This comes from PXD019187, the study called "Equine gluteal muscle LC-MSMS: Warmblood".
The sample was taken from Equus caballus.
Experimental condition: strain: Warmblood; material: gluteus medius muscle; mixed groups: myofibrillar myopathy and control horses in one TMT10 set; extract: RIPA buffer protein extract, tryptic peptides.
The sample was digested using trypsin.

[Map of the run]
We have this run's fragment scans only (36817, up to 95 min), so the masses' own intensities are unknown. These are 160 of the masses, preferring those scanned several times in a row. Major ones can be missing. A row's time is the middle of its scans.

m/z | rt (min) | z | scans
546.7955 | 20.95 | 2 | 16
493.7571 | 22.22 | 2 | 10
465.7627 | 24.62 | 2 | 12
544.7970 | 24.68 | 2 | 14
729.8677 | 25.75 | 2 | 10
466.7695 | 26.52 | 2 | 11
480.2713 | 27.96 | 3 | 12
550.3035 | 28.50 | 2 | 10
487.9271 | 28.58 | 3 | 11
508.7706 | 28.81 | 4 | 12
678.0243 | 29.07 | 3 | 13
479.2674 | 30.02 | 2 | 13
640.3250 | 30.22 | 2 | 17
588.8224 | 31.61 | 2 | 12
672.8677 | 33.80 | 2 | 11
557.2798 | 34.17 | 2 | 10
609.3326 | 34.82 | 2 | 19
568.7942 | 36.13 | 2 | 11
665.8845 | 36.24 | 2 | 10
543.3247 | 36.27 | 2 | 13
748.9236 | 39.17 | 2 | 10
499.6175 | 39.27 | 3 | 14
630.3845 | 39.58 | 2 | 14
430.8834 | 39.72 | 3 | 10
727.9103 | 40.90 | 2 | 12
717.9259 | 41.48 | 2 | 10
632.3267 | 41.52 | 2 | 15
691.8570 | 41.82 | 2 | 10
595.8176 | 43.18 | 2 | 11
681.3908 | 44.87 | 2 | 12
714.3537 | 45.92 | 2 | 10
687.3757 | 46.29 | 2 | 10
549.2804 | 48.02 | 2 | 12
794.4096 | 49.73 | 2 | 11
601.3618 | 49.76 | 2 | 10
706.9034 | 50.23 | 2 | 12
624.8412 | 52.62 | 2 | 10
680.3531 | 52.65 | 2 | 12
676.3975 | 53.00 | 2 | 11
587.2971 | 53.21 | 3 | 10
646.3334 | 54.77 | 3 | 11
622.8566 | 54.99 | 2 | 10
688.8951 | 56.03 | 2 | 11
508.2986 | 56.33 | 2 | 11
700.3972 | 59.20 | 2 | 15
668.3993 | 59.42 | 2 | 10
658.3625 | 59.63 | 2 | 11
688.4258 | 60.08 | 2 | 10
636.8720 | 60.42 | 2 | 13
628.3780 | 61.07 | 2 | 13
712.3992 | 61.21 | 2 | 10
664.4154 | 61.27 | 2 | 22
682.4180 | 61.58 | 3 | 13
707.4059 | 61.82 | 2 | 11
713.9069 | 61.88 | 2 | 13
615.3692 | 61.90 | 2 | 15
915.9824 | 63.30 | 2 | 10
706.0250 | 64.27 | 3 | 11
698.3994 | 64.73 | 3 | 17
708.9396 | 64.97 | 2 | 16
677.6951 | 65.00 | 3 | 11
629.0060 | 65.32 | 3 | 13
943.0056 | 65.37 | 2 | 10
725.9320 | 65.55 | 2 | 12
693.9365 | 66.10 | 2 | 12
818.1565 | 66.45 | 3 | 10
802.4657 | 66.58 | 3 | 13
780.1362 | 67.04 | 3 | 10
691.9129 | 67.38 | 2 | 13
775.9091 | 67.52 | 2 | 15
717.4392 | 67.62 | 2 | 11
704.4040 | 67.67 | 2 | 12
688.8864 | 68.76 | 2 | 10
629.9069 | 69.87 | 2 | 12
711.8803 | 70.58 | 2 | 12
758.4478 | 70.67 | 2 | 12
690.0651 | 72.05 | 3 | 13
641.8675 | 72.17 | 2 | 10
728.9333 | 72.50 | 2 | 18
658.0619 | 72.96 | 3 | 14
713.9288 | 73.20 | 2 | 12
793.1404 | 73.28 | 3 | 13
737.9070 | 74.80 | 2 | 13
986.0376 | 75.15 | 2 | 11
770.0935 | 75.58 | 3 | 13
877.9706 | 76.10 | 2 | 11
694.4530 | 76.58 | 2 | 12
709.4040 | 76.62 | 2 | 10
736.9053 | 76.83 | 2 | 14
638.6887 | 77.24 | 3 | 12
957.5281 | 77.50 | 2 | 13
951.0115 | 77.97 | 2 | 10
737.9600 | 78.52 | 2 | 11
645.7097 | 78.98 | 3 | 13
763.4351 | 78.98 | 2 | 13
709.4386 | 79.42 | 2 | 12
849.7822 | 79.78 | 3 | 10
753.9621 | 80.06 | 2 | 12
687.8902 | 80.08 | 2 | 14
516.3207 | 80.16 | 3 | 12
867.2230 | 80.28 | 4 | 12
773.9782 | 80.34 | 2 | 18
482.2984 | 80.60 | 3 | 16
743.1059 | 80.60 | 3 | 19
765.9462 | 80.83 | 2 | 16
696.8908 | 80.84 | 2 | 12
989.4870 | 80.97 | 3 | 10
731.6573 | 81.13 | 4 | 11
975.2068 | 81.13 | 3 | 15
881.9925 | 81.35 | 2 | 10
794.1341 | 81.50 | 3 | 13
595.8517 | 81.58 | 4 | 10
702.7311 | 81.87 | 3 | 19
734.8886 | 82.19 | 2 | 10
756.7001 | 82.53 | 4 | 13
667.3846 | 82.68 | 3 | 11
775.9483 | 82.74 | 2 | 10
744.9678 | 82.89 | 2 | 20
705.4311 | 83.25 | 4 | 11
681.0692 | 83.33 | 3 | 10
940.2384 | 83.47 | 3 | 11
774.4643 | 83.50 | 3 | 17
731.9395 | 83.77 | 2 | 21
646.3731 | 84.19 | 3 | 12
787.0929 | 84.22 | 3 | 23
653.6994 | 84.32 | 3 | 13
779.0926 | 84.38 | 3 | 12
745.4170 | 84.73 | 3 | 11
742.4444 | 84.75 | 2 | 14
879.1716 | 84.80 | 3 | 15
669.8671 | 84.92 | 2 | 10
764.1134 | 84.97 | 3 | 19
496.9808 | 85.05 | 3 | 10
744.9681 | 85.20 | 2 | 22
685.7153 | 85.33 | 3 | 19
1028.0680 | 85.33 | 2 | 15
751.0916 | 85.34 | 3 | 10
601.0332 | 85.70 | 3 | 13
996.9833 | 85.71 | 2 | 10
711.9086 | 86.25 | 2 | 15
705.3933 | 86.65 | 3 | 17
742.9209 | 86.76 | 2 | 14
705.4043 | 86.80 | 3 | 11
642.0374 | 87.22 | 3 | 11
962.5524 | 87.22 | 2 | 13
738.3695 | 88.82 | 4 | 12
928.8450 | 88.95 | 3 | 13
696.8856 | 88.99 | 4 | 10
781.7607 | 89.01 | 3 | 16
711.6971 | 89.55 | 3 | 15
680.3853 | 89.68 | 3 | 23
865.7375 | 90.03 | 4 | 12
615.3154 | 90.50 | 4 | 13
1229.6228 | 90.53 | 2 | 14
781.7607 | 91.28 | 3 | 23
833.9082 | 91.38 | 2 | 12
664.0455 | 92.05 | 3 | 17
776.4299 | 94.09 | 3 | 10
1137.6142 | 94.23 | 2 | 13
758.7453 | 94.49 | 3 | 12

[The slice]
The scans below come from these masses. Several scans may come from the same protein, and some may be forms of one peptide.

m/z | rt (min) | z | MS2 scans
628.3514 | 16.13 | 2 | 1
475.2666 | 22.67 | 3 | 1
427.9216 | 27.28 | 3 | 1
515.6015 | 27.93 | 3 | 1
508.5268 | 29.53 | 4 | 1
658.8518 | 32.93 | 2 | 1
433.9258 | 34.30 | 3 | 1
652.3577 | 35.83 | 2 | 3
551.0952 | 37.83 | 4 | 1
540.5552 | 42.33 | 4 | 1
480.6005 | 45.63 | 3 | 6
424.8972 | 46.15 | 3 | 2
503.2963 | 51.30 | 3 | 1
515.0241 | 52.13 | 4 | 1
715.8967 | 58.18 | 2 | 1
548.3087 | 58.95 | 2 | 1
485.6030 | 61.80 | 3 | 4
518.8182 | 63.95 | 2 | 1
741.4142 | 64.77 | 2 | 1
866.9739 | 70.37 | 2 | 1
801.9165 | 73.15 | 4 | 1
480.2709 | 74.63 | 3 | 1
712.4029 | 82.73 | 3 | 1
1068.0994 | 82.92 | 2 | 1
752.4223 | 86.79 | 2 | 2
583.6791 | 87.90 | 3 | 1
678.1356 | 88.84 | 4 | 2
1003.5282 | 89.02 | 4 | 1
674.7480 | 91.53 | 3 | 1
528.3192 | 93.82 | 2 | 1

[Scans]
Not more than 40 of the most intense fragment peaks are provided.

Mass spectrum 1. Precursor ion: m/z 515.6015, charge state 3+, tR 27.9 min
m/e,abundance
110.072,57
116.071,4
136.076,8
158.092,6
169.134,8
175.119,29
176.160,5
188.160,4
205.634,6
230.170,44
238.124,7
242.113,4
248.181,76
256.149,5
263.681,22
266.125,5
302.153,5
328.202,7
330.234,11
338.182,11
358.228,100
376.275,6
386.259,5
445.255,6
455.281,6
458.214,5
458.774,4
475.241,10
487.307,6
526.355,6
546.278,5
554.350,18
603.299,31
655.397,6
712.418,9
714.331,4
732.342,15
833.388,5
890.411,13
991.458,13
Shortlist:
  (+229.16)-QPVTGTEGAHYR (confidence 0.99)
Protein: LIM and cysteine-rich domains protein 1 (LMCD1, F7DQB9)
Interpreted peaks: 110.072 -> immonium H, 136.076 -> immonium Y, 158.092 -> y1-NH3, 175.119 -> y1, 230.170 -> whole tag, 238.124 -> y3^2, 266.125 -> internal GAH, 302.153 -> y5^2, 330.234 -> a1, 338.182 -> y2, 358.228 -> b1, 455.281 -> b2, 458.214 -> y3-NH3, 475.241 -> y3, 526.355 -> a3, 546.278 -> y4, 554.350 -> b3, 603.299 -> y5, 655.397 -> b4, 712.418 -> b5, 714.331 -> y6-H2O, 732.342 -> y6, 833.388 -> y7, 890.411 -> y8, 991.458 -> y9

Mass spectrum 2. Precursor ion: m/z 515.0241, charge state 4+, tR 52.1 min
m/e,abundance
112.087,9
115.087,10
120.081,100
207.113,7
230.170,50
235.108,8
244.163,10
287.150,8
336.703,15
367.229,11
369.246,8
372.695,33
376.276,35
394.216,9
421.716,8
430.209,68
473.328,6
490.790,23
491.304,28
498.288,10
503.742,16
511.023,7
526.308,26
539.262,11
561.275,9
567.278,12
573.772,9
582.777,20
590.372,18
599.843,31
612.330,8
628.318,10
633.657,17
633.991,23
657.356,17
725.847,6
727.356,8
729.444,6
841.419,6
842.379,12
Shortlist:
  (+229.16)-RENDDFASFRVDK(+229.16) (confidence 0.99)
Protein: Histidine-rich glycoprotein (hrg, A0A915VF08)
Interpreted peaks: 112.087 -> immonium R-NH3, 120.081 -> immonium F, 207.113 -> internal SF-CO, 230.170 -> whole tag, 235.108 -> internal SF, 372.695 -> b4^2, 376.276 -> y1, 430.209 -> b5^2, 490.790 -> y6^2, 491.304 -> y2, 498.288 -> b2-NH3, 503.742 -> b6^2, 526.308 -> y7^2, 539.262 -> b7^2, 561.275 -> b12^3, 573.772 -> b8-H2O^2, 582.777 -> b8^2, 590.372 -> y3, 599.843 -> y8^2, 612.330 -> b3-NH3, 657.356 -> y9^2, 725.847 -> b10-NH3^2, 727.356 -> b4-NH3, 729.444 -> y4-NH3, 842.379 -> b5-NH3

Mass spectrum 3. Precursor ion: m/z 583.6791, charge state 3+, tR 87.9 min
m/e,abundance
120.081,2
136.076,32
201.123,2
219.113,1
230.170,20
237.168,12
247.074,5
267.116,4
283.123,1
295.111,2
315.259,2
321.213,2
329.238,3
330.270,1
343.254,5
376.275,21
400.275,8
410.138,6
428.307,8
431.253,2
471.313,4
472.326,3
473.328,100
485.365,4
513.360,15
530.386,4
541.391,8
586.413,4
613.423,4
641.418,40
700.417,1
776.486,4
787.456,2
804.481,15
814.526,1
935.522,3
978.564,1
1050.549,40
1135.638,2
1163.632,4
Shortlist:
  (+229.16)-LGLQYMDLIPK(+229.16) (confidence 0.99)
Protein: LIM and cysteine-rich domains protein 1 (LMCD1, F7DQB9)
Interpreted peaks: 136.076 -> immonium Y, 230.170 -> whole tag, 237.168 -> y2^2, 247.074 -> internal MD, 267.116 -> internal YM-CO, 295.111 -> internal YM, 315.259 -> a1, 343.254 -> b1, 376.275 -> y1, 400.275 -> b2, 410.138 -> internal YMD, 473.328 -> y2, 485.365 -> a3, 513.360 -> b3, 586.413 -> y3, 613.423 -> a4, 641.418 -> b4, 776.486 -> a5, 787.456 -> b5-NH3, 804.481 -> b5, 814.526 -> y5, 935.522 -> b6, 1050.549 -> b7, 1135.638 -> a8, 1163.632 -> b8

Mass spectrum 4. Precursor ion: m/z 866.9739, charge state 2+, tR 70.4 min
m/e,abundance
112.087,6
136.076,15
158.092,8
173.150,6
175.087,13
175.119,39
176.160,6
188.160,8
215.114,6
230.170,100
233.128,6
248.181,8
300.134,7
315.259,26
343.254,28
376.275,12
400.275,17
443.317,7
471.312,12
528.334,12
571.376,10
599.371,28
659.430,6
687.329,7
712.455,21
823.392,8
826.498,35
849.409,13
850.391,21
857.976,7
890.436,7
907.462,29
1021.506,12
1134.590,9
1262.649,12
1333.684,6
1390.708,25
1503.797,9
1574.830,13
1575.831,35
Shortlist:
  (+229.16)-LGAGALNPGSYASLGR (confidence 0.99)
Protein: Cytoplasmic linker associated protein 2 (CLASP2, A0A3Q2LFG6)
Interpreted peaks: 112.087 -> immonium R-NH3, 136.076 -> immonium Y, 158.092 -> y1-NH3, 175.119 -> y1, 215.114 -> y2-NH3, 230.170 -> whole tag, 315.259 -> a1, 343.254 -> b1, 400.275 -> b2, 443.317 -> a3, 471.312 -> b3, 528.334 -> b4, 571.376 -> a5, 599.371 -> b5, 712.455 -> b6, 826.498 -> b7, 857.976 -> parent-H2O^2, 890.436 -> y9-NH3, 907.462 -> y9, 1021.506 -> y10, 1134.590 -> y11, 1262.649 -> y13, 1333.684 -> y14, 1390.708 -> y15

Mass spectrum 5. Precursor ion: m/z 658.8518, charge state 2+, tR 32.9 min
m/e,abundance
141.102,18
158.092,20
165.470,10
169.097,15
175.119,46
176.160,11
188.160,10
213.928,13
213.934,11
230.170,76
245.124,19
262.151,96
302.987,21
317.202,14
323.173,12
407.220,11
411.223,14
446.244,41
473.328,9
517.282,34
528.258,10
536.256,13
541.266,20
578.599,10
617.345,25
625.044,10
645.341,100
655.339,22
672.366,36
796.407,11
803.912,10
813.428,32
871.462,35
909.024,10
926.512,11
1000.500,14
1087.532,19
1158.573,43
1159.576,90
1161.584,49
Shortlist:
  (+229.16)-SEAQPALESR (confidence 0.99)
Protein: Caveolae associated protein 3 (CAVIN3, F7DT73)
Interpreted peaks: 141.102 -> internal PA-CO, 158.092 -> y1-NH3, 169.097 -> internal PA, 175.119 -> y1, 230.170 -> whole tag, 245.124 -> y2-NH3, 262.151 -> y2, 317.202 -> b1, 411.223 -> internal PALE, 446.244 -> b2, 517.282 -> b3, 617.345 -> a4, 645.341 -> b4, 655.339 -> y6-NH3, 672.366 -> y6, 796.407 -> b6-NH3, 813.428 -> b6, 871.462 -> y8, 926.512 -> b7, 1000.500 -> y9

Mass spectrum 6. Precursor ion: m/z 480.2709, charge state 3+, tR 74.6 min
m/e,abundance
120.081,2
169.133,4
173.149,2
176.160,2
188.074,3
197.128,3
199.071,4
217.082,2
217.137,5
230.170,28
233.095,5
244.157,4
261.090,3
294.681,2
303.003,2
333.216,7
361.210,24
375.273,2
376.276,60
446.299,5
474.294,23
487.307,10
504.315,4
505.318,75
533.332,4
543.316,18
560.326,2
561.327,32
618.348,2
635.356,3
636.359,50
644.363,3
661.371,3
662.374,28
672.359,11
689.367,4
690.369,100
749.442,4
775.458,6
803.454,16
Shortlist:
  (+229.16)-MLSEIMEK(+229.16) (confidence 0.99)
Protein: Adenylate kinase isoenzyme 1 (AK1, A0A3Q2IFY3)
Interpreted peaks: 199.071 -> internal SE-H2O, 217.082 -> internal SE, 230.170 -> whole tag, 233.095 -> internal ME-CO, 244.157 -> y2-H2O^2, 261.090 -> internal ME, 333.216 -> a1, 361.210 -> b1, 376.276 -> y1, 446.299 -> a2, 474.294 -> b2, 487.307 -> y2-H2O, 505.318 -> y2, 533.332 -> a3, 543.316 -> b3-H2O, 561.327 -> b3, 618.348 -> y3-H2O, 636.359 -> y3, 662.374 -> a4, 672.359 -> b4-H2O, 690.369 -> b4, 749.442 -> y4, 775.458 -> a5, 803.454 -> b5

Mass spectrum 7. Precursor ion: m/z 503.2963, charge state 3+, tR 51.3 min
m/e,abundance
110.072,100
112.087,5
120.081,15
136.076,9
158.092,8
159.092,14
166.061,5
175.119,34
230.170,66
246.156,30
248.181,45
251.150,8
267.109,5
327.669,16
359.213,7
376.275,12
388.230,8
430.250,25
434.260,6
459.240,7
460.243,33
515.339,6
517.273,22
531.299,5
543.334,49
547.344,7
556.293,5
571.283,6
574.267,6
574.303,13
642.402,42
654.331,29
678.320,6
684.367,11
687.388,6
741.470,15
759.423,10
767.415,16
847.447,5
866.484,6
Shortlist:
  (+229.16)-EALVVLHENVR (confidence 0.99)
Protein: Medium-chain acyl-CoA ligase ACSF2, mitochondrial (ACSF2, A0A3Q2KMW6)
Interpreted peaks: 110.072 -> immonium H, 112.087 -> immonium R-NH3, 158.092 -> y1-NH3, 175.119 -> y1, 230.170 -> whole tag, 251.150 -> internal LH, 267.109 -> internal HE, 327.669 -> y5^2, 359.213 -> b1, 388.230 -> y3, 430.250 -> b2, 515.339 -> a3, 517.273 -> y4, 543.334 -> b3, 642.402 -> b4, 654.331 -> y5, 741.470 -> b5, 767.415 -> y6, 866.484 -> y7

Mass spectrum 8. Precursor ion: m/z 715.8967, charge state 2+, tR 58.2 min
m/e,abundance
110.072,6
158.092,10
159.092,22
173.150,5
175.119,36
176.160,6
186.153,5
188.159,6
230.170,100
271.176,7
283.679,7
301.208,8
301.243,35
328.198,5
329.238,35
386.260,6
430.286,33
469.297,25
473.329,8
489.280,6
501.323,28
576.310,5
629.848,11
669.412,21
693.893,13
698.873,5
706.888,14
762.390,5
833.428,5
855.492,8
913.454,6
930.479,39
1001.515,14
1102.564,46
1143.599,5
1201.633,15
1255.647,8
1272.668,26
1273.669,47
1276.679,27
Shortlist:
  (+229.16)-VTAPAWSGSGLR (confidence 0.99)
Protein: LIM and calponin homology domains 1 (LIMCH1, A0A3Q2GZ75)
Interpreted peaks: 158.092 -> y1-NH3, 159.092 -> immonium W, 175.119 -> y1, 230.170 -> whole tag, 271.176 -> y2-NH3, 301.243 -> a1, 328.198 -> y3-NH3, 329.238 -> b1, 430.286 -> b2, 473.329 -> a3, 489.280 -> y5, 501.323 -> b3, 576.310 -> y6, 669.412 -> b5, 762.390 -> y7, 833.428 -> y8, 855.492 -> b6, 913.454 -> y9-NH3, 930.479 -> y9, 1001.515 -> y10, 1102.564 -> y11, 1143.599 -> b10

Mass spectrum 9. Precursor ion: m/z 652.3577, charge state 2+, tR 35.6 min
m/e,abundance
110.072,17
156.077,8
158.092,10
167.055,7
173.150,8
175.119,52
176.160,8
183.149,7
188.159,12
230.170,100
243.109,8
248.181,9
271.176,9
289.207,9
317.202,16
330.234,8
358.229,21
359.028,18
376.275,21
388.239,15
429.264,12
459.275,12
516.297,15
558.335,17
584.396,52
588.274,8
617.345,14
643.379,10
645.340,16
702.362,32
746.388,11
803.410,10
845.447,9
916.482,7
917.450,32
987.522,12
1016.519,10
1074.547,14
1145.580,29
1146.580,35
Shortlist:
  (+229.16)-SAAGTEGNVLR (confidence 0.99)
Protein: Complement component C7 (C7, A0A9L0TLN0)
Interpreted peaks: 158.092 -> y1-NH3, 175.119 -> y1, 230.170 -> whole tag, 271.176 -> y2-NH3, 289.207 -> a1, 317.202 -> b1, 388.239 -> b2, 459.275 -> b3, 516.297 -> b4, 558.335 -> y5, 617.345 -> b5, 746.388 -> b6, 803.410 -> b7, 845.447 -> y8, 916.482 -> y9, 917.450 -> b8, 987.522 -> y10, 1016.519 -> b9

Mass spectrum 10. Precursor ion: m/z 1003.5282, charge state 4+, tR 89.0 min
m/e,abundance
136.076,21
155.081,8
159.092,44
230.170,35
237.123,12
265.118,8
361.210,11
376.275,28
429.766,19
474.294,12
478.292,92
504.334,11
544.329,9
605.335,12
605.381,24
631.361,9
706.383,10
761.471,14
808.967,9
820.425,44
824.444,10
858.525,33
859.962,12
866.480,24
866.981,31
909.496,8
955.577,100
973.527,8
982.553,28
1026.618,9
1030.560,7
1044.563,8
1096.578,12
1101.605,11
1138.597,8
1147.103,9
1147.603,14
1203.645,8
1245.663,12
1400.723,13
Shortlist:
  (+229.16)-MIMTNPIATGK(+229.16)DPTFDTITYEWAPPGVTQK(+229.16) (confidence 0.99)
Protein: LIM and cysteine-rich domains protein 1 (LMCD1, F7DQB9)
Interpreted peaks: 136.076 -> immonium Y, 155.081 -> internal PG, 159.092 -> immonium W, 230.170 -> whole tag, 237.123 -> internal TY-CO, 265.118 -> internal TY, 361.210 -> b1, 376.275 -> y1, 429.766 -> y6^2, 474.294 -> b2, 478.292 -> y7^2, 504.334 -> y2, 605.335 -> b3, 605.381 -> y3, 631.361 -> internal TGK(+229.16)D, 706.383 -> b4, 761.471 -> y5, 808.967 -> b11^2, 820.425 -> b5, 858.525 -> y6, 859.962 -> y13^2, 866.480 -> b12^2, 866.981 -> b12^2 13C, 955.577 -> y7, 1026.618 -> y8, 1030.560 -> b7, 1096.578 -> b16^2, 1101.605 -> b8, 1138.597 -> b17-NH3^2, 1147.103 -> b17^2, 1147.603 -> b17^2 13C, 1203.645 -> b18^2, 1245.663 -> b19-NH3^2

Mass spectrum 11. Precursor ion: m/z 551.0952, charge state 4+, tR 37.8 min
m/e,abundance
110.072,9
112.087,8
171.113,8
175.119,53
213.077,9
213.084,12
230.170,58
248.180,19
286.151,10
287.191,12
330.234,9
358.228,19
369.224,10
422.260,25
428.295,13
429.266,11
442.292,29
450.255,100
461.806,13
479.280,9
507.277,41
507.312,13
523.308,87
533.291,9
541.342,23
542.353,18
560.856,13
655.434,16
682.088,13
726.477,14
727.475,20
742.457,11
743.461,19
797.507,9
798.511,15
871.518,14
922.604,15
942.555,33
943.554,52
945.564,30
Shortlist:
  (+229.16)-K(+229.16)GPAAPTPTPVK(+229.16)PPR (confidence 0.90)
Protein: Caveolae associated protein 3 (CAVIN3, F7DT73)
Interpreted peaks: 112.087 -> immonium R-NH3, 175.119 -> y1, 230.170 -> whole tag, 369.224 -> y3, 442.292 -> b5^2, 461.806 -> y6^2, 541.342 -> b7^2, 560.856 -> y8^2, 726.477 -> y4, 922.604 -> y6
Likely also present: (+229.16)-QAILAAQR, charge 2, m/z 550.34; its peaks: 429.266 -> b2, 542.353 -> b3, 655.434 -> b4, 742.457 -> y7, 797.507 -> b6

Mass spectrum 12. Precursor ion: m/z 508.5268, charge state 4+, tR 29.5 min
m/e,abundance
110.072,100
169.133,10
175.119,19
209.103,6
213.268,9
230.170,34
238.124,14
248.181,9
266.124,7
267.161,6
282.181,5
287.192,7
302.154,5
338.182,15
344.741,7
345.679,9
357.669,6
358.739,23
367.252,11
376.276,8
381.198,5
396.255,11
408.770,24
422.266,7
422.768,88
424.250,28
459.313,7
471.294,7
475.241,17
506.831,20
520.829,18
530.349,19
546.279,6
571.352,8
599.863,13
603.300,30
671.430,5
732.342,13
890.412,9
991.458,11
Against scan 1, this peptide measures about 486.30 Da heavier. Shared peaks include scan 1's y3, y3^2, y4, y5, y5^2, y6, y8 and y9.
Shortlist:
  (+229.16)-EK(+229.16)QPVTGTEGAHYR (confidence 0.99)
Protein: LIM and cysteine-rich domains protein 1 (LMCD1, F7DQB9)
Interpreted peaks: 110.072 -> immonium H, 175.119 -> y1, 209.103 -> internal AH, 230.170 -> whole tag, 238.124 -> y3^2, 266.124 -> internal GAH, 302.154 -> y5^2, 338.182 -> y2, 357.669 -> y6-H2O^2, 358.739 -> b2^2, 422.768 -> b3^2, 471.294 -> b4^2, 475.241 -> y3, 520.829 -> b5^2, 546.279 -> y4, 571.352 -> b6^2, 599.863 -> b7^2, 603.300 -> y5, 732.342 -> y6, 890.412 -> y8, 991.458 -> y9

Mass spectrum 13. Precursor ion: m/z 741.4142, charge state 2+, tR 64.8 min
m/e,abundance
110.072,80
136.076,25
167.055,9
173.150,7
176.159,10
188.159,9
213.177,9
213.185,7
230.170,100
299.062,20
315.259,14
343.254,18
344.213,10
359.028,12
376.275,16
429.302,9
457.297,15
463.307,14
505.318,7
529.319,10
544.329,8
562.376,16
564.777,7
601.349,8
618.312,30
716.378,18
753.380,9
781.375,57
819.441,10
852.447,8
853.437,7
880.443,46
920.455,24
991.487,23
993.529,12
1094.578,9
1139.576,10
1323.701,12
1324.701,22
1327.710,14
Shortlist:
  (+229.16)-LGEFEDVSK(+229.16) (confidence 0.99)
Protein: Tubulin folding cofactor B (TBCB, A0A9L0S381)
Interpreted peaks: 230.170 -> whole tag, 315.259 -> a1, 343.254 -> b1, 376.275 -> y1, 463.307 -> y2, 529.319 -> b3, 562.376 -> y3, 920.455 -> b6, 1139.576 -> y8

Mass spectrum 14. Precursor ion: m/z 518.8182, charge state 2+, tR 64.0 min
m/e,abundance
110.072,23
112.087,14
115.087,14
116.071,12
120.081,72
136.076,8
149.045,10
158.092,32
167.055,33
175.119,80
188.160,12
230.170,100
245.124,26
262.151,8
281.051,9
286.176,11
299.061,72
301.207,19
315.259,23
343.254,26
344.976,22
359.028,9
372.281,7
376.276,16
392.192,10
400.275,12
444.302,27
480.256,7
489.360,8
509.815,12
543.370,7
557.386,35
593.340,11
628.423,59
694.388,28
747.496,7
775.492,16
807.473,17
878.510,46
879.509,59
Shortlist:
  (+229.16)-LTLAFSR (confidence 0.95)
Protein: Transmembrane protein 38B (TMEM38B, F7BD42)
Interpreted peaks: 112.087 -> immonium R-NH3, 120.081 -> immonium F, 158.092 -> y1-NH3, 175.119 -> y1, 230.170 -> whole tag, 245.124 -> y2-NH3, 262.151 -> y2, 286.176 -> internal TLA, 315.259 -> a1, 343.254 -> b1, 392.192 -> y3-NH3, 444.302 -> b2, 480.256 -> y4, 509.815 -> parent-H2O^2, 557.386 -> b3, 593.340 -> y5, 628.423 -> b4, 694.388 -> y6, 747.496 -> a5, 775.492 -> b5

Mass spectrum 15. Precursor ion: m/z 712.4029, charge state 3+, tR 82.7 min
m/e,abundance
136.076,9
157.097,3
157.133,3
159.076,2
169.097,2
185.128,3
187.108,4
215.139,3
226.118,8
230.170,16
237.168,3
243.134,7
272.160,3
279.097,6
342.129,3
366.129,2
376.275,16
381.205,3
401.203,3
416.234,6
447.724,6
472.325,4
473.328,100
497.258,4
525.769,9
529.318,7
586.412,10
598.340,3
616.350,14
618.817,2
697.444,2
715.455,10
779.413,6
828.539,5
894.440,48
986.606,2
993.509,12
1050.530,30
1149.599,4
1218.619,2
Shortlist:
  (+229.16)-ADLSYDVGVSALEIPK(+229.16) (confidence 0.99)
Protein: Histidine-rich glycoprotein (hrg, A0A915VF08)
Interpreted peaks: 136.076 -> immonium Y, 157.097 -> internal VG, 157.133 -> internal AL-CO, 159.076 -> internal SA, 169.097 -> internal VS-H2O, 185.128 -> internal AL, 187.108 -> internal VS, 215.139 -> internal LE-CO, 230.170 -> whole tag, 237.168 -> y2^2, 243.134 -> internal LE, 272.160 -> internal SAL, 279.097 -> internal YD, 366.129 -> internal SYD, 376.275 -> y1, 401.203 -> internal SALE, 416.234 -> b2, 473.328 -> y2, 529.318 -> b3, 586.412 -> y3, 598.340 -> b4-H2O, 616.350 -> b4, 697.444 -> y4-H2O, 715.455 -> y4, 779.413 -> b5, 828.539 -> y5, 894.440 -> b6, 986.606 -> y7, 993.509 -> b7, 1050.530 -> b8, 1149.599 -> b9, 1218.619 -> b10-H2O

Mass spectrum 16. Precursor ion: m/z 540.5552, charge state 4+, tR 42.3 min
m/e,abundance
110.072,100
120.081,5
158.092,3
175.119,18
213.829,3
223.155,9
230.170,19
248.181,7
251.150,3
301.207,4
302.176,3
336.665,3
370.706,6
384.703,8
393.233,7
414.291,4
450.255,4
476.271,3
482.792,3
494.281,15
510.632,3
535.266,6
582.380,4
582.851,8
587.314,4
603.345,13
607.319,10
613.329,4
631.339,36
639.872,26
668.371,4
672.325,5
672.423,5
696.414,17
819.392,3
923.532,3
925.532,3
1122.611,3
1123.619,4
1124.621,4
Shortlist:
  (+229.16)-YTHHINSIK(+229.16)PSFTR (confidence 0.99)
Protein: NADH-ubiquinone oxidoreductase chain 4 (MT-ND4, P48655)
Interpreted peaks: 110.072 -> immonium H, 120.081 -> immonium F, 158.092 -> y1-NH3, 175.119 -> y1, 223.155 -> internal HI-CO, 230.170 -> whole tag, 251.150 -> internal HI, 384.703 -> b4^2, 393.233 -> b1, 476.271 -> b2-H2O, 482.792 -> y6^2, 494.281 -> b2, 582.851 -> y8^2, 603.345 -> a3, 607.319 -> y5, 613.329 -> b3-H2O, 631.339 -> b3, 639.872 -> y9^2, 672.423 -> internal NSIK(+229.16), 696.414 -> y10^2

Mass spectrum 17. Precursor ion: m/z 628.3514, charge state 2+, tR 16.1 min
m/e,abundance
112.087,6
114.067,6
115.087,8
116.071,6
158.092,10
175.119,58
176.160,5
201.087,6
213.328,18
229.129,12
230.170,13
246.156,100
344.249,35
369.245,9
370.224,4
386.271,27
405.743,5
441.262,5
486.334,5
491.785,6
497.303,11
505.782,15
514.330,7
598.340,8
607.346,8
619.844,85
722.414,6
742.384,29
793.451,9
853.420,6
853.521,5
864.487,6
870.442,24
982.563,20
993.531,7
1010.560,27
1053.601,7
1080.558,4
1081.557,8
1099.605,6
Shortlist:
  (+229.16)-RQPGAAAEAR (confidence 0.99)
Protein: Transmembrane protein 38B (TMEM38B, F7BD42)
Interpreted peaks: 112.087 -> immonium R-NH3, 158.092 -> y1-NH3, 175.119 -> y1, 201.087 -> internal AE, 229.129 -> y2-NH3, 230.170 -> whole tag, 246.156 -> y2, 370.224 -> b5^2, 386.271 -> b1, 405.743 -> b6^2, 441.262 -> b7^2, 486.334 -> a2, 497.303 -> b2-NH3, 505.782 -> b8^2, 514.330 -> b2, 619.844 -> parent-NH3^2, 722.414 -> b5-NH3, 742.384 -> y8, 793.451 -> b6-NH3, 853.420 -> y9-NH3, 864.487 -> b7-NH3, 870.442 -> y9, 982.563 -> a8, 993.531 -> b8-NH3, 1010.560 -> b8

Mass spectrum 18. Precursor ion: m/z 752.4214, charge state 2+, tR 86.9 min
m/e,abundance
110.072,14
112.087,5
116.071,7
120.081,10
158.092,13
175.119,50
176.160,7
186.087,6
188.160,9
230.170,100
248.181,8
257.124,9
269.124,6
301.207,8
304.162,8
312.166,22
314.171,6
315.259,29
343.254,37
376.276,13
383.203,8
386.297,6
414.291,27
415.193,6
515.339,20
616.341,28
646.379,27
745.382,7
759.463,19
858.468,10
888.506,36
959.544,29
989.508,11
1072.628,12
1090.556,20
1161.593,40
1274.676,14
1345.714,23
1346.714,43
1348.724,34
Shortlist:
  (+229.16)-LATMLEALQER (confidence 0.99)
Protein: Caveolae associated protein 3 (CAVIN3, F7DT73)
Interpreted peaks: 112.087 -> immonium R-NH3, 158.092 -> y1-NH3, 175.119 -> y1, 230.170 -> whole tag, 304.162 -> y2, 314.171 -> internal LEA, 315.259 -> a1, 343.254 -> b1, 386.297 -> a2, 414.291 -> b2, 415.193 -> y3-NH3, 515.339 -> b3, 616.341 -> y5, 646.379 -> b4, 745.382 -> y6, 759.463 -> b5, 858.468 -> y7, 888.506 -> b6, 959.544 -> b7, 989.508 -> y8, 1072.628 -> b8, 1090.556 -> y9, 1161.593 -> y10

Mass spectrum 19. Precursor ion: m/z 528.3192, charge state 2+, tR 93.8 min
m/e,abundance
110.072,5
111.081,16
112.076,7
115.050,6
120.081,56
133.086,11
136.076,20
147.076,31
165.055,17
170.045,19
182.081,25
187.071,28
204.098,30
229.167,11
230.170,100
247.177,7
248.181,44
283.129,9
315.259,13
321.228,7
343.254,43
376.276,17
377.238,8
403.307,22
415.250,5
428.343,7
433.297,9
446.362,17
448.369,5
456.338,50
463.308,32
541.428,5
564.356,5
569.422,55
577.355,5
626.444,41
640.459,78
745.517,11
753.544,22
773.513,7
Shortlist:
  (+229.16)-IILGFTY (confidence 0.99)
Protein: NADH-ubiquinone oxidoreductase chain 4 (MT-ND4, P48655)
Interpreted peaks: 120.081 -> immonium F, 136.076 -> immonium Y, 182.081 -> y1, 230.170 -> whole tag, 283.129 -> y2, 315.259 -> a1, 343.254 -> b1, 428.343 -> a2, 456.338 -> b2, 541.428 -> a3, 569.422 -> b3, 626.444 -> b4, 745.517 -> a5, 773.513 -> b5

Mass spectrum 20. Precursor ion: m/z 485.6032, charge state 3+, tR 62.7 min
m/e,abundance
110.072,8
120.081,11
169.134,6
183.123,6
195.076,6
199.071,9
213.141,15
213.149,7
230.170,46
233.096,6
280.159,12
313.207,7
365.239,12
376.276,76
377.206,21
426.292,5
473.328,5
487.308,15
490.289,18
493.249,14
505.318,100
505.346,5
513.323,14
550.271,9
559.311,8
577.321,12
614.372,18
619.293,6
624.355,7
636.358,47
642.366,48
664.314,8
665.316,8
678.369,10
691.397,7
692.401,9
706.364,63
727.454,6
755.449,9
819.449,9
Relative to scan 6, this peptide measures about 16.00 Da heavier. Shared peaks include that scan's y1, y2 and y3. Shifted by that mass: that scan's b1 to 377.206, b2 to 490.289, b3 to 577.321, b4 to 706.364, b5 to 819.449.
Shortlist:
  (+229.16)-M(+15.99)LSEIMEK(+229.16) (confidence 0.99)
Protein: Adenylate kinase isoenzyme 1 (AK1, A0A3Q2IFY3)
Interpreted peaks: 230.170 -> whole tag, 376.276 -> y1, 377.206 -> b1, 426.292 -> b2-CH4SO, 487.308 -> y2-H2O, 490.289 -> b2, 505.318 -> y2, 513.323 -> b3-CH4SO, 559.311 -> b3-H2O, 577.321 -> b3, 636.358 -> y3, 642.366 -> b4-CH4SO, 678.369 -> a4, 706.364 -> b4, 755.449 -> b5-CH4SO, 819.449 -> b5

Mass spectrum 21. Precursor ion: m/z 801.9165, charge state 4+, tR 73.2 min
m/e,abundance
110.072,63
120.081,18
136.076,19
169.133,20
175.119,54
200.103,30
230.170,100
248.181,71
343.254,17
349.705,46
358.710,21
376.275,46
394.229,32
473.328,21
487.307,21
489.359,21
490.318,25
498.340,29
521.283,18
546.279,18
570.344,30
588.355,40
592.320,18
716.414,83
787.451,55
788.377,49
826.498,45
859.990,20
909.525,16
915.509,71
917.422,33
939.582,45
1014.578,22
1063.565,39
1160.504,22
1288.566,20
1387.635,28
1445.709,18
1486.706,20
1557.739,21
Shortlist:
  (+229.16)-LSGTQAQVLGLVNHAVVQNEEGNAAYHR (confidence 0.99)
Protein: Enoyl-CoA hydratase domain containing 2 (ECHDC2, F7ALV9)
Interpreted peaks: 110.072 -> immonium H, 136.076 -> immonium Y, 175.119 -> y1, 200.103 -> internal QA, 230.170 -> whole tag, 343.254 -> b1, 487.307 -> b3, 546.279 -> y4, 570.344 -> b4-H2O, 588.355 -> b4, 716.414 -> b5, 787.451 -> b6, 788.377 -> y7, 859.990 -> b15^2, 909.525 -> b16^2, 915.509 -> b7, 917.422 -> y8, 1014.578 -> b8, 1160.504 -> y10, 1288.566 -> y11, 1387.635 -> y12, 1486.706 -> y13, 1557.739 -> y14

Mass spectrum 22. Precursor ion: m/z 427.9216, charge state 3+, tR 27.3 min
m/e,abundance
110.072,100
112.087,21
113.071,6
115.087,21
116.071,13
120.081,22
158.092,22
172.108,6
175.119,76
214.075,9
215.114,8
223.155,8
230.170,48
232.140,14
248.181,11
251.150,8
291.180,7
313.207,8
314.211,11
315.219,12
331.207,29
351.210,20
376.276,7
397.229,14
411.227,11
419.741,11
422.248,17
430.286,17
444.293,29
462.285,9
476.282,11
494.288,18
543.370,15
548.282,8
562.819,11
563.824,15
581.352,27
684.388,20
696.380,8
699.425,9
Shortlist:
  (+229.16)-TAVEAHLRR (confidence 0.99)
Protein: CASP8 and FADD-like apoptosis regulator (CFLAR, F6RFJ8)
Interpreted peaks: 110.072 -> immonium H, 112.087 -> immonium R-NH3, 158.092 -> y1-NH3, 175.119 -> y1, 223.155 -> internal HL-CO, 230.170 -> whole tag, 251.150 -> internal HL, 291.180 -> y4^2, 313.207 -> y2-H2O, 331.207 -> b1, 419.741 -> b6^2, 422.248 -> parent-NH3^3, 444.293 -> y3, 476.282 -> b7^2, 581.352 -> y4

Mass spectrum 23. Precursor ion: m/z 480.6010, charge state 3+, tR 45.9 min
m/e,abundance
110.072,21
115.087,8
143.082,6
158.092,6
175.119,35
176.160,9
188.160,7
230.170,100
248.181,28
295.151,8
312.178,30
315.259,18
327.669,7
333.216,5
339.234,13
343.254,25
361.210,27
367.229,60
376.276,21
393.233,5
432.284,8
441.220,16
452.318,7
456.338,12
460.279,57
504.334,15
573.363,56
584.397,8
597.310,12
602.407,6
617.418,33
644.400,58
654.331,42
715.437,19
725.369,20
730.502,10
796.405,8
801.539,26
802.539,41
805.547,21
Shortlist:
  (+229.16)-MVHQSPRLSR (confidence 0.80)
  (+229.16)-LQLEEERHR with an M+1 precursor (confidence 0.15)
The fragments do not clearly separate these candidates.
Protein: E3 ubiquitin-protein ligase RNF25 (RNF25, A0A9L0TNN3), if the peptide is right
Interpreted peaks (top candidate): 110.072 -> immonium H, 158.092 -> y1-NH3, 175.119 -> y1, 230.170 -> whole tag, 333.216 -> a1, 361.210 -> b1, 432.284 -> a2, 460.279 -> b2

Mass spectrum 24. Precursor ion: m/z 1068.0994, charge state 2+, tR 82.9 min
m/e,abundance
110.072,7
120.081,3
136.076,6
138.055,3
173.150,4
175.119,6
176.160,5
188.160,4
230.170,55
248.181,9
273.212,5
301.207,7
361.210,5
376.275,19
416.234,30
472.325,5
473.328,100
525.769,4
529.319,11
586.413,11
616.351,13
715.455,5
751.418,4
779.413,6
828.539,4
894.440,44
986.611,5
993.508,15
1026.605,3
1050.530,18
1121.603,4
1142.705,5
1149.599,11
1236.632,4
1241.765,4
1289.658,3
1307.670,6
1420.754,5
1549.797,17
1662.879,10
Same neutral mass as scan 15, at another charge and at about the same time. The peaks in common include that scan's b8, b9, y1, y2, y3, y4, y5 and y7.
Shortlist:
  (+229.16)-ADLSYDVGVSALEIPK(+229.16) (confidence 0.99)
Protein: Histidine-rich glycoprotein (hrg, A0A915VF08)
Interpreted peaks: 136.076 -> immonium Y, 230.170 -> whole tag, 273.212 -> a1, 301.207 -> b1, 376.275 -> y1, 416.234 -> b2, 473.328 -> y2, 529.319 -> b3, 586.413 -> y3, 616.351 -> b4, 715.455 -> y4, 751.418 -> a5, 779.413 -> b5, 828.539 -> y5, 894.440 -> b6, 986.611 -> y7, 993.508 -> b7, 1050.530 -> b8, 1121.603 -> a9, 1142.705 -> y9, 1149.599 -> b9, 1236.632 -> b10, 1241.765 -> y10, 1289.658 -> b11-H2O, 1307.670 -> b11, 1420.754 -> b12, 1549.797 -> b13, 1662.879 -> b14

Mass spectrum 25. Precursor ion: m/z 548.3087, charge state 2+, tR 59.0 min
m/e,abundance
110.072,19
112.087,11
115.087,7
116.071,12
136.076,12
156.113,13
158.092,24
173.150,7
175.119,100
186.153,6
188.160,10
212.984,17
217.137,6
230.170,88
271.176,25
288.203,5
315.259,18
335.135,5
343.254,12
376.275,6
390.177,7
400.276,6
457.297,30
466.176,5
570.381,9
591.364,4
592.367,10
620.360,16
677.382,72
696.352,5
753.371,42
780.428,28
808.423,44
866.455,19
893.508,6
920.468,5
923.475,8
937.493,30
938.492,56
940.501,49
Shortlist:
  (+229.16)-LGGYGMLR (confidence 0.99)
Protein: NADH-ubiquinone oxidoreductase chain 4 (MT-ND4, P48655)
Interpreted peaks: 112.087 -> immonium R-NH3, 136.076 -> immonium Y, 158.092 -> y1-NH3, 175.119 -> y1, 230.170 -> whole tag, 271.176 -> y2-NH3, 288.203 -> y2, 315.259 -> a1, 335.135 -> internal GGYG, 343.254 -> b1, 400.276 -> b2, 457.297 -> b3, 592.367 -> a4, 620.360 -> b4, 677.382 -> b5, 696.352 -> y6, 753.371 -> y7, 780.428 -> a6, 808.423 -> b6

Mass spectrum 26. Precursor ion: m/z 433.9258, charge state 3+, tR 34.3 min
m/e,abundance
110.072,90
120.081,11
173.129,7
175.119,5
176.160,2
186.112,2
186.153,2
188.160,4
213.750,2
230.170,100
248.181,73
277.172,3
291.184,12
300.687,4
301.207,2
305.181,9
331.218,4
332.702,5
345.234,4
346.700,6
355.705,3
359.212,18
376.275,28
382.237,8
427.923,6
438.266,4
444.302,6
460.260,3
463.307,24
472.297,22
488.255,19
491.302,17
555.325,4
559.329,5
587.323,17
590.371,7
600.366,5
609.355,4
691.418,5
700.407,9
Shortlist:
  (+229.16)-ELHTVDK(+229.16) (confidence 0.99)
Protein: Ubiquitin protein ligase E3 component n-recognin 4 (UBR4, A0A3Q2GTB7)
Interpreted peaks: 110.072 -> immonium H, 230.170 -> whole tag, 305.181 -> b3^2, 331.218 -> a1, 346.700 -> b4-H2O^2, 355.705 -> b4^2, 359.212 -> b1, 376.275 -> y1, 427.923 -> parent-H2O^3, 444.302 -> a2, 472.297 -> b2, 491.302 -> y2, 590.371 -> y3, 609.355 -> b3, 691.418 -> y4

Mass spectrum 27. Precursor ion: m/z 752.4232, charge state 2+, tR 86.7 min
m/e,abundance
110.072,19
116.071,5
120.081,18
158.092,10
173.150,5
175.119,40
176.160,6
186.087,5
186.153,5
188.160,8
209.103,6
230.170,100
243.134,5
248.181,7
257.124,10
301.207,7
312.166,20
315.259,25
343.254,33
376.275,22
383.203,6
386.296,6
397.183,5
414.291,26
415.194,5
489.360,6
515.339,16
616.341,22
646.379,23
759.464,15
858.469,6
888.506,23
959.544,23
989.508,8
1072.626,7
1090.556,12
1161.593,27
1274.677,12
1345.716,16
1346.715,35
The same precursor as scan 18 and at about the same time. Recurring here: that scan's b7, b8, y1, y5, y7, y8, y9 and y10.
Shortlist:
  (+229.16)-LATMLEALQER (confidence 0.99)
Protein: Caveolae associated protein 3 (CAVIN3, F7DT73)
Interpreted peaks: 158.092 -> y1-NH3, 175.119 -> y1, 230.170 -> whole tag, 243.134 -> internal LE, 315.259 -> a1, 343.254 -> b1, 386.296 -> a2, 414.291 -> b2, 415.194 -> y3-NH3, 515.339 -> b3, 616.341 -> y5, 646.379 -> b4, 759.464 -> b5, 858.469 -> y7, 888.506 -> b6, 959.544 -> b7, 989.508 -> y8, 1072.626 -> b8, 1090.556 -> y9, 1161.593 -> y10

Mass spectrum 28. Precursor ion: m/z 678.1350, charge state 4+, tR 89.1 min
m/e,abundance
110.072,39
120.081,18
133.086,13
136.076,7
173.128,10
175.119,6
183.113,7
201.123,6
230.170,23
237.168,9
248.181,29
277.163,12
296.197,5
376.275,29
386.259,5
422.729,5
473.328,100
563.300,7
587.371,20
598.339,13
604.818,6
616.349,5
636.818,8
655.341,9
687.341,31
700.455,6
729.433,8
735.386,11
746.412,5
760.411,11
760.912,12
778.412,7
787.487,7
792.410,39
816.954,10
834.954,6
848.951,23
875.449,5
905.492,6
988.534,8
Shortlist:
  (+229.16)-ENALM(+15.99)ALHM(+15.99)TPLLLLSLNPK(+229.16) (confidence 0.99)
Protein: NADH-ubiquinone oxidoreductase chain 4 (MT-ND4, P48655)
Interpreted peaks: 110.072 -> immonium H, 173.128 -> internal LS-CO, 183.113 -> internal LS-H2O, 201.123 -> internal LS, 230.170 -> whole tag, 237.168 -> y2^2, 376.275 -> y1, 473.328 -> y2, 563.300 -> b8^2, 587.371 -> y3, 636.818 -> b9^2, 687.341 -> b10^2, 700.455 -> y4, 787.487 -> y5, 792.410 -> b12^2, 848.951 -> b13^2, 875.449 -> b6, 905.492 -> b14^2, 988.534 -> b7

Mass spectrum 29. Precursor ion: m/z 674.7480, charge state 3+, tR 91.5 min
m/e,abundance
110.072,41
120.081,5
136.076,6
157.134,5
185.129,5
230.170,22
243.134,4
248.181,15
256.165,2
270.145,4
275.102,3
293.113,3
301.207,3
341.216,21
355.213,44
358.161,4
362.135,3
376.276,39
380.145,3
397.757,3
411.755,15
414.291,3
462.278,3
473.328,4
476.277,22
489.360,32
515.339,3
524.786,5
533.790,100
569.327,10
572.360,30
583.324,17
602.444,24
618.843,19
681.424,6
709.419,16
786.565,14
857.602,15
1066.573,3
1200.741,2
Shortlist:
  (+229.16)-ALTGHLEDVALALLK(+229.16) (confidence 0.99)
Protein: Annexin A1 (ANXA1, Q8HZM6)
Interpreted peaks: 110.072 -> immonium H, 157.134 -> internal AL-CO, 185.129 -> internal AL, 230.170 -> whole tag, 243.134 -> internal LE, 256.165 -> internal ALA, 301.207 -> b1, 355.213 -> b5^2, 358.161 -> internal LED, 376.276 -> y1, 411.755 -> b6^2, 414.291 -> b2, 476.277 -> b7^2, 489.360 -> y2, 515.339 -> b3, 524.786 -> b8-H2O^2, 533.790 -> b8^2, 572.360 -> b4, 583.324 -> b9^2, 602.444 -> y3, 618.843 -> b10^2, 681.424 -> a5, 709.419 -> b5, 786.565 -> y5, 857.602 -> y6, 1066.573 -> b8, 1200.741 -> y9

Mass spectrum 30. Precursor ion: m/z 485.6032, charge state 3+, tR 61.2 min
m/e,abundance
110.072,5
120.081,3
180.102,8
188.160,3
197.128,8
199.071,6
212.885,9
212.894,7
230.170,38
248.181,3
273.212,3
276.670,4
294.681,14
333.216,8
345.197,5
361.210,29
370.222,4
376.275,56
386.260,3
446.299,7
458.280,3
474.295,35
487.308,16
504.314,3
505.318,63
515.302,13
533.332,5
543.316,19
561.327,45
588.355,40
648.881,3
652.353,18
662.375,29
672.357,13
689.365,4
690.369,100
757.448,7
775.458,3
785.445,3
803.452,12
Compared with scan 6, this peptide measures about 16.00 Da heavier. Shared peaks include that scan's b1, b2, b3, b4, b5, y1 and y2. Shifted by that mass: that scan's y3 to 652.353.
Shortlist:
  (+229.16)-MLSEIM(+15.99)EK(+229.16) (confidence 0.99)
Protein: Adenylate kinase isoenzyme 1 (AK1, A0A3Q2IFY3)
Interpreted peaks: 230.170 -> whole tag, 333.216 -> a1, 361.210 -> b1, 376.275 -> y1, 446.299 -> a2, 474.295 -> b2, 487.308 -> y2-H2O, 505.318 -> y2, 533.332 -> a3, 543.316 -> b3-H2O, 561.327 -> b3, 588.355 -> y3-CH4SO, 652.353 -> y3, 662.375 -> a4, 672.357 -> b4-H2O, 690.369 -> b4, 775.458 -> a5, 785.445 -> b5-H2O, 803.452 -> b5

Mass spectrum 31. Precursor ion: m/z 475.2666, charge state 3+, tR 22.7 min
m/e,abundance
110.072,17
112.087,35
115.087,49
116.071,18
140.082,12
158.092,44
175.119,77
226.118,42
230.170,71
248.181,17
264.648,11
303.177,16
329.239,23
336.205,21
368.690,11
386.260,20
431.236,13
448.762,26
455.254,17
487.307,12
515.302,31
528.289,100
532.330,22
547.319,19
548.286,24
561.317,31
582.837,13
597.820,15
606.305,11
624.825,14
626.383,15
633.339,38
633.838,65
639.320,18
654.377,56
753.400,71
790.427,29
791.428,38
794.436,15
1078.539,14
Shortlist:
  (+229.16)-VGERPQPQAGR (confidence 0.99)
Protein: Collagen alpha-1(I) chain (A0A3Q2LD69)
Interpreted peaks: 112.087 -> immonium R-NH3, 158.092 -> y1-NH3, 175.119 -> y1, 226.118 -> internal PQ, 230.170 -> whole tag, 264.648 -> y5^2, 303.177 -> y3, 329.239 -> b1, 336.205 -> b4^2, 368.690 -> y7-NH3^2, 386.260 -> b2, 431.236 -> y4, 448.762 -> b6^2, 455.254 -> y8^2, 487.307 -> a3, 515.302 -> b3, 528.289 -> y5, 548.286 -> y10^2, 561.317 -> b8^2, 639.320 -> y6-NH3, 654.377 -> b4-NH3, 753.400 -> y7, 1078.539 -> y10-NH3

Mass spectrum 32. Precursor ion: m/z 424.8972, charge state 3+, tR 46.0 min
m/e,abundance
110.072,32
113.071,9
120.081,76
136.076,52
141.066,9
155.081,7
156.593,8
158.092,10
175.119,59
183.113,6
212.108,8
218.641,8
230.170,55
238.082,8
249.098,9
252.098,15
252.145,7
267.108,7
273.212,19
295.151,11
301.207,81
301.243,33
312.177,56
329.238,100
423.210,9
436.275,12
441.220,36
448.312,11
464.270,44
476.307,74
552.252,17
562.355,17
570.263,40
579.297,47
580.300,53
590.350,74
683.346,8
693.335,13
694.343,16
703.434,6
Shortlist:
  (+229.16)-VFNLEEHR (confidence 0.99)
Protein: Histidine-rich glycoprotein (hrg, A0A915VF08)
Interpreted peaks: 110.072 -> immonium H, 120.081 -> immonium F, 156.593 -> y2^2, 158.092 -> y1-NH3, 175.119 -> y1, 212.108 -> y3-H2O^2, 230.170 -> whole tag, 249.098 -> internal EH-H2O, 267.108 -> internal EH, 295.151 -> y2-NH3, 301.243 -> a1, 312.177 -> y2, 329.238 -> b1, 423.210 -> y3-H2O, 441.220 -> y3, 448.312 -> a2, 476.307 -> b2, 552.252 -> y4-H2O, 562.355 -> a3, 570.263 -> y4, 590.350 -> b3, 683.346 -> y5, 703.434 -> b4

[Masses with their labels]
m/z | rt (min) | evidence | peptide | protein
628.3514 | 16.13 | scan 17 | (+229.16)-RQPGAAAEAR | TMEM38B
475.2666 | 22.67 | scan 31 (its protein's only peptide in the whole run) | (+229.16)-VGERPQPQAGR | Collagen alpha-1(I) chain (A0A3Q2LD69) (rests on one peptide)
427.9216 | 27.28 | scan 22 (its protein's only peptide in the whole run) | (+229.16)-TAVEAHLRR | CFLAR (rests on one peptide)
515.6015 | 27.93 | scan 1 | (+229.16)-QPVTGTEGAHYR | LMCD1
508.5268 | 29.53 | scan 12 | (+229.16)-EK(+229.16)QPVTGTEGAHYR | LMCD1
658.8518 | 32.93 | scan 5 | (+229.16)-SEAQPALESR | CAVIN3
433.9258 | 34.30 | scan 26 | (+229.16)-ELHTVDK(+229.16) | UBR4
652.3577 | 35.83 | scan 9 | (+229.16)-SAAGTEGNVLR | Complement component C7 (A0A9L0TLN0)
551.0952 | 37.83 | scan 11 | (+229.16)-K(+229.16)GPAAPTPTPVK(+229.16)PPR | CAVIN3
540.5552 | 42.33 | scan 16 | (+229.16)-YTHHINSIK(+229.16)PSFTR | MT-ND4
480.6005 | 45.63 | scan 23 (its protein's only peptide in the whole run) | (+229.16)-MVHQSPRLSR (uncertain) | RNF25, if the peptide is right (rests on one peptide)
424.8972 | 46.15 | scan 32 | (+229.16)-VFNLEEHR | hrg
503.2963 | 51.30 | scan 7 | (+229.16)-EALVVLHENVR | ACSF2
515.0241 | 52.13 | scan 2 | (+229.16)-RENDDFASFRVDK(+229.16) | hrg
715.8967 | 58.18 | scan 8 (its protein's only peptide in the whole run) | (+229.16)-VTAPAWSGSGLR | LIMCH1 (rests on one peptide)
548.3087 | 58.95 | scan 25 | (+229.16)-LGGYGMLR | MT-ND4
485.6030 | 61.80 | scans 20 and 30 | (+229.16)-MLSEIM(+15.99)EK(+229.16) | AK1
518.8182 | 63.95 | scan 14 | (+229.16)-LTLAFSR | TMEM38B
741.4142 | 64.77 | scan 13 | (+229.16)-LGEFEDVSK(+229.16) | TBCB
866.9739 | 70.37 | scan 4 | (+229.16)-LGAGALNPGSYASLGR | CLASP2
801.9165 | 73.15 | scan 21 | (+229.16)-LSGTQAQVLGLVNHAVVQNEEGNAAYHR | ECHDC2
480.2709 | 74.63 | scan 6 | (+229.16)-MLSEIMEK(+229.16) | AK1
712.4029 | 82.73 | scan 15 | (+229.16)-ADLSYDVGVSALEIPK(+229.16) | hrg
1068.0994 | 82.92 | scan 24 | (+229.16)-ADLSYDVGVSALEIPK(+229.16) | hrg
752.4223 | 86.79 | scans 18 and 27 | (+229.16)-LATMLEALQER | CAVIN3
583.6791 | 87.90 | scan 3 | (+229.16)-LGLQYMDLIPK(+229.16) | LMCD1
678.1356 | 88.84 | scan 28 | (+229.16)-ENALM(+15.99)ALHM(+15.99)TPLLLLSLNPK(+229.16) | MT-ND4
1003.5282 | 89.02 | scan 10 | (+229.16)-MIMTNPIATGK(+229.16)DPTFDTITYEWAPPGVTQK(+229.16) | LMCD1
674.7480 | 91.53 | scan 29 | (+229.16)-ALTGHLEDVALALLK(+229.16) | ANXA1
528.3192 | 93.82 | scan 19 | (+229.16)-IILGFTY | MT-ND4

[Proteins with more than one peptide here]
- Scans 1, 3, 10 and 12: 4 peptides of LIM and cysteine-rich domains protein 1 (LMCD1, F7DQB9). These scans cover residues 109-163 of its 373 residues.
- Scans 2, 15, 24 and 32: 3 peptides of Histidine-rich glycoprotein (hrg, A0A915VF08). These scans cover residues 170-182, 223-238 and 246-253 of its 509 residues.
- Scans 5, 11, 18 and 27: 3 peptides of Caveolae associated protein 3 (CAVIN3, F7DT73). These scans cover residues 32-42, 190-204 and 215-224 of its 254 residues.
- Scans 14 and 17: 2 peptides of Transmembrane protein 38B (TMEM38B, F7BD42). These scans cover residues 52-58 and 79-88 of its 335 residues.
- Scans 16, 19, 25 and 28: 4 peptides of NADH-ubiquinone oxidoreductase chain 4 (MT-ND4, P48655). These scans cover residues 238-245 and 419-459 of its 459 residues.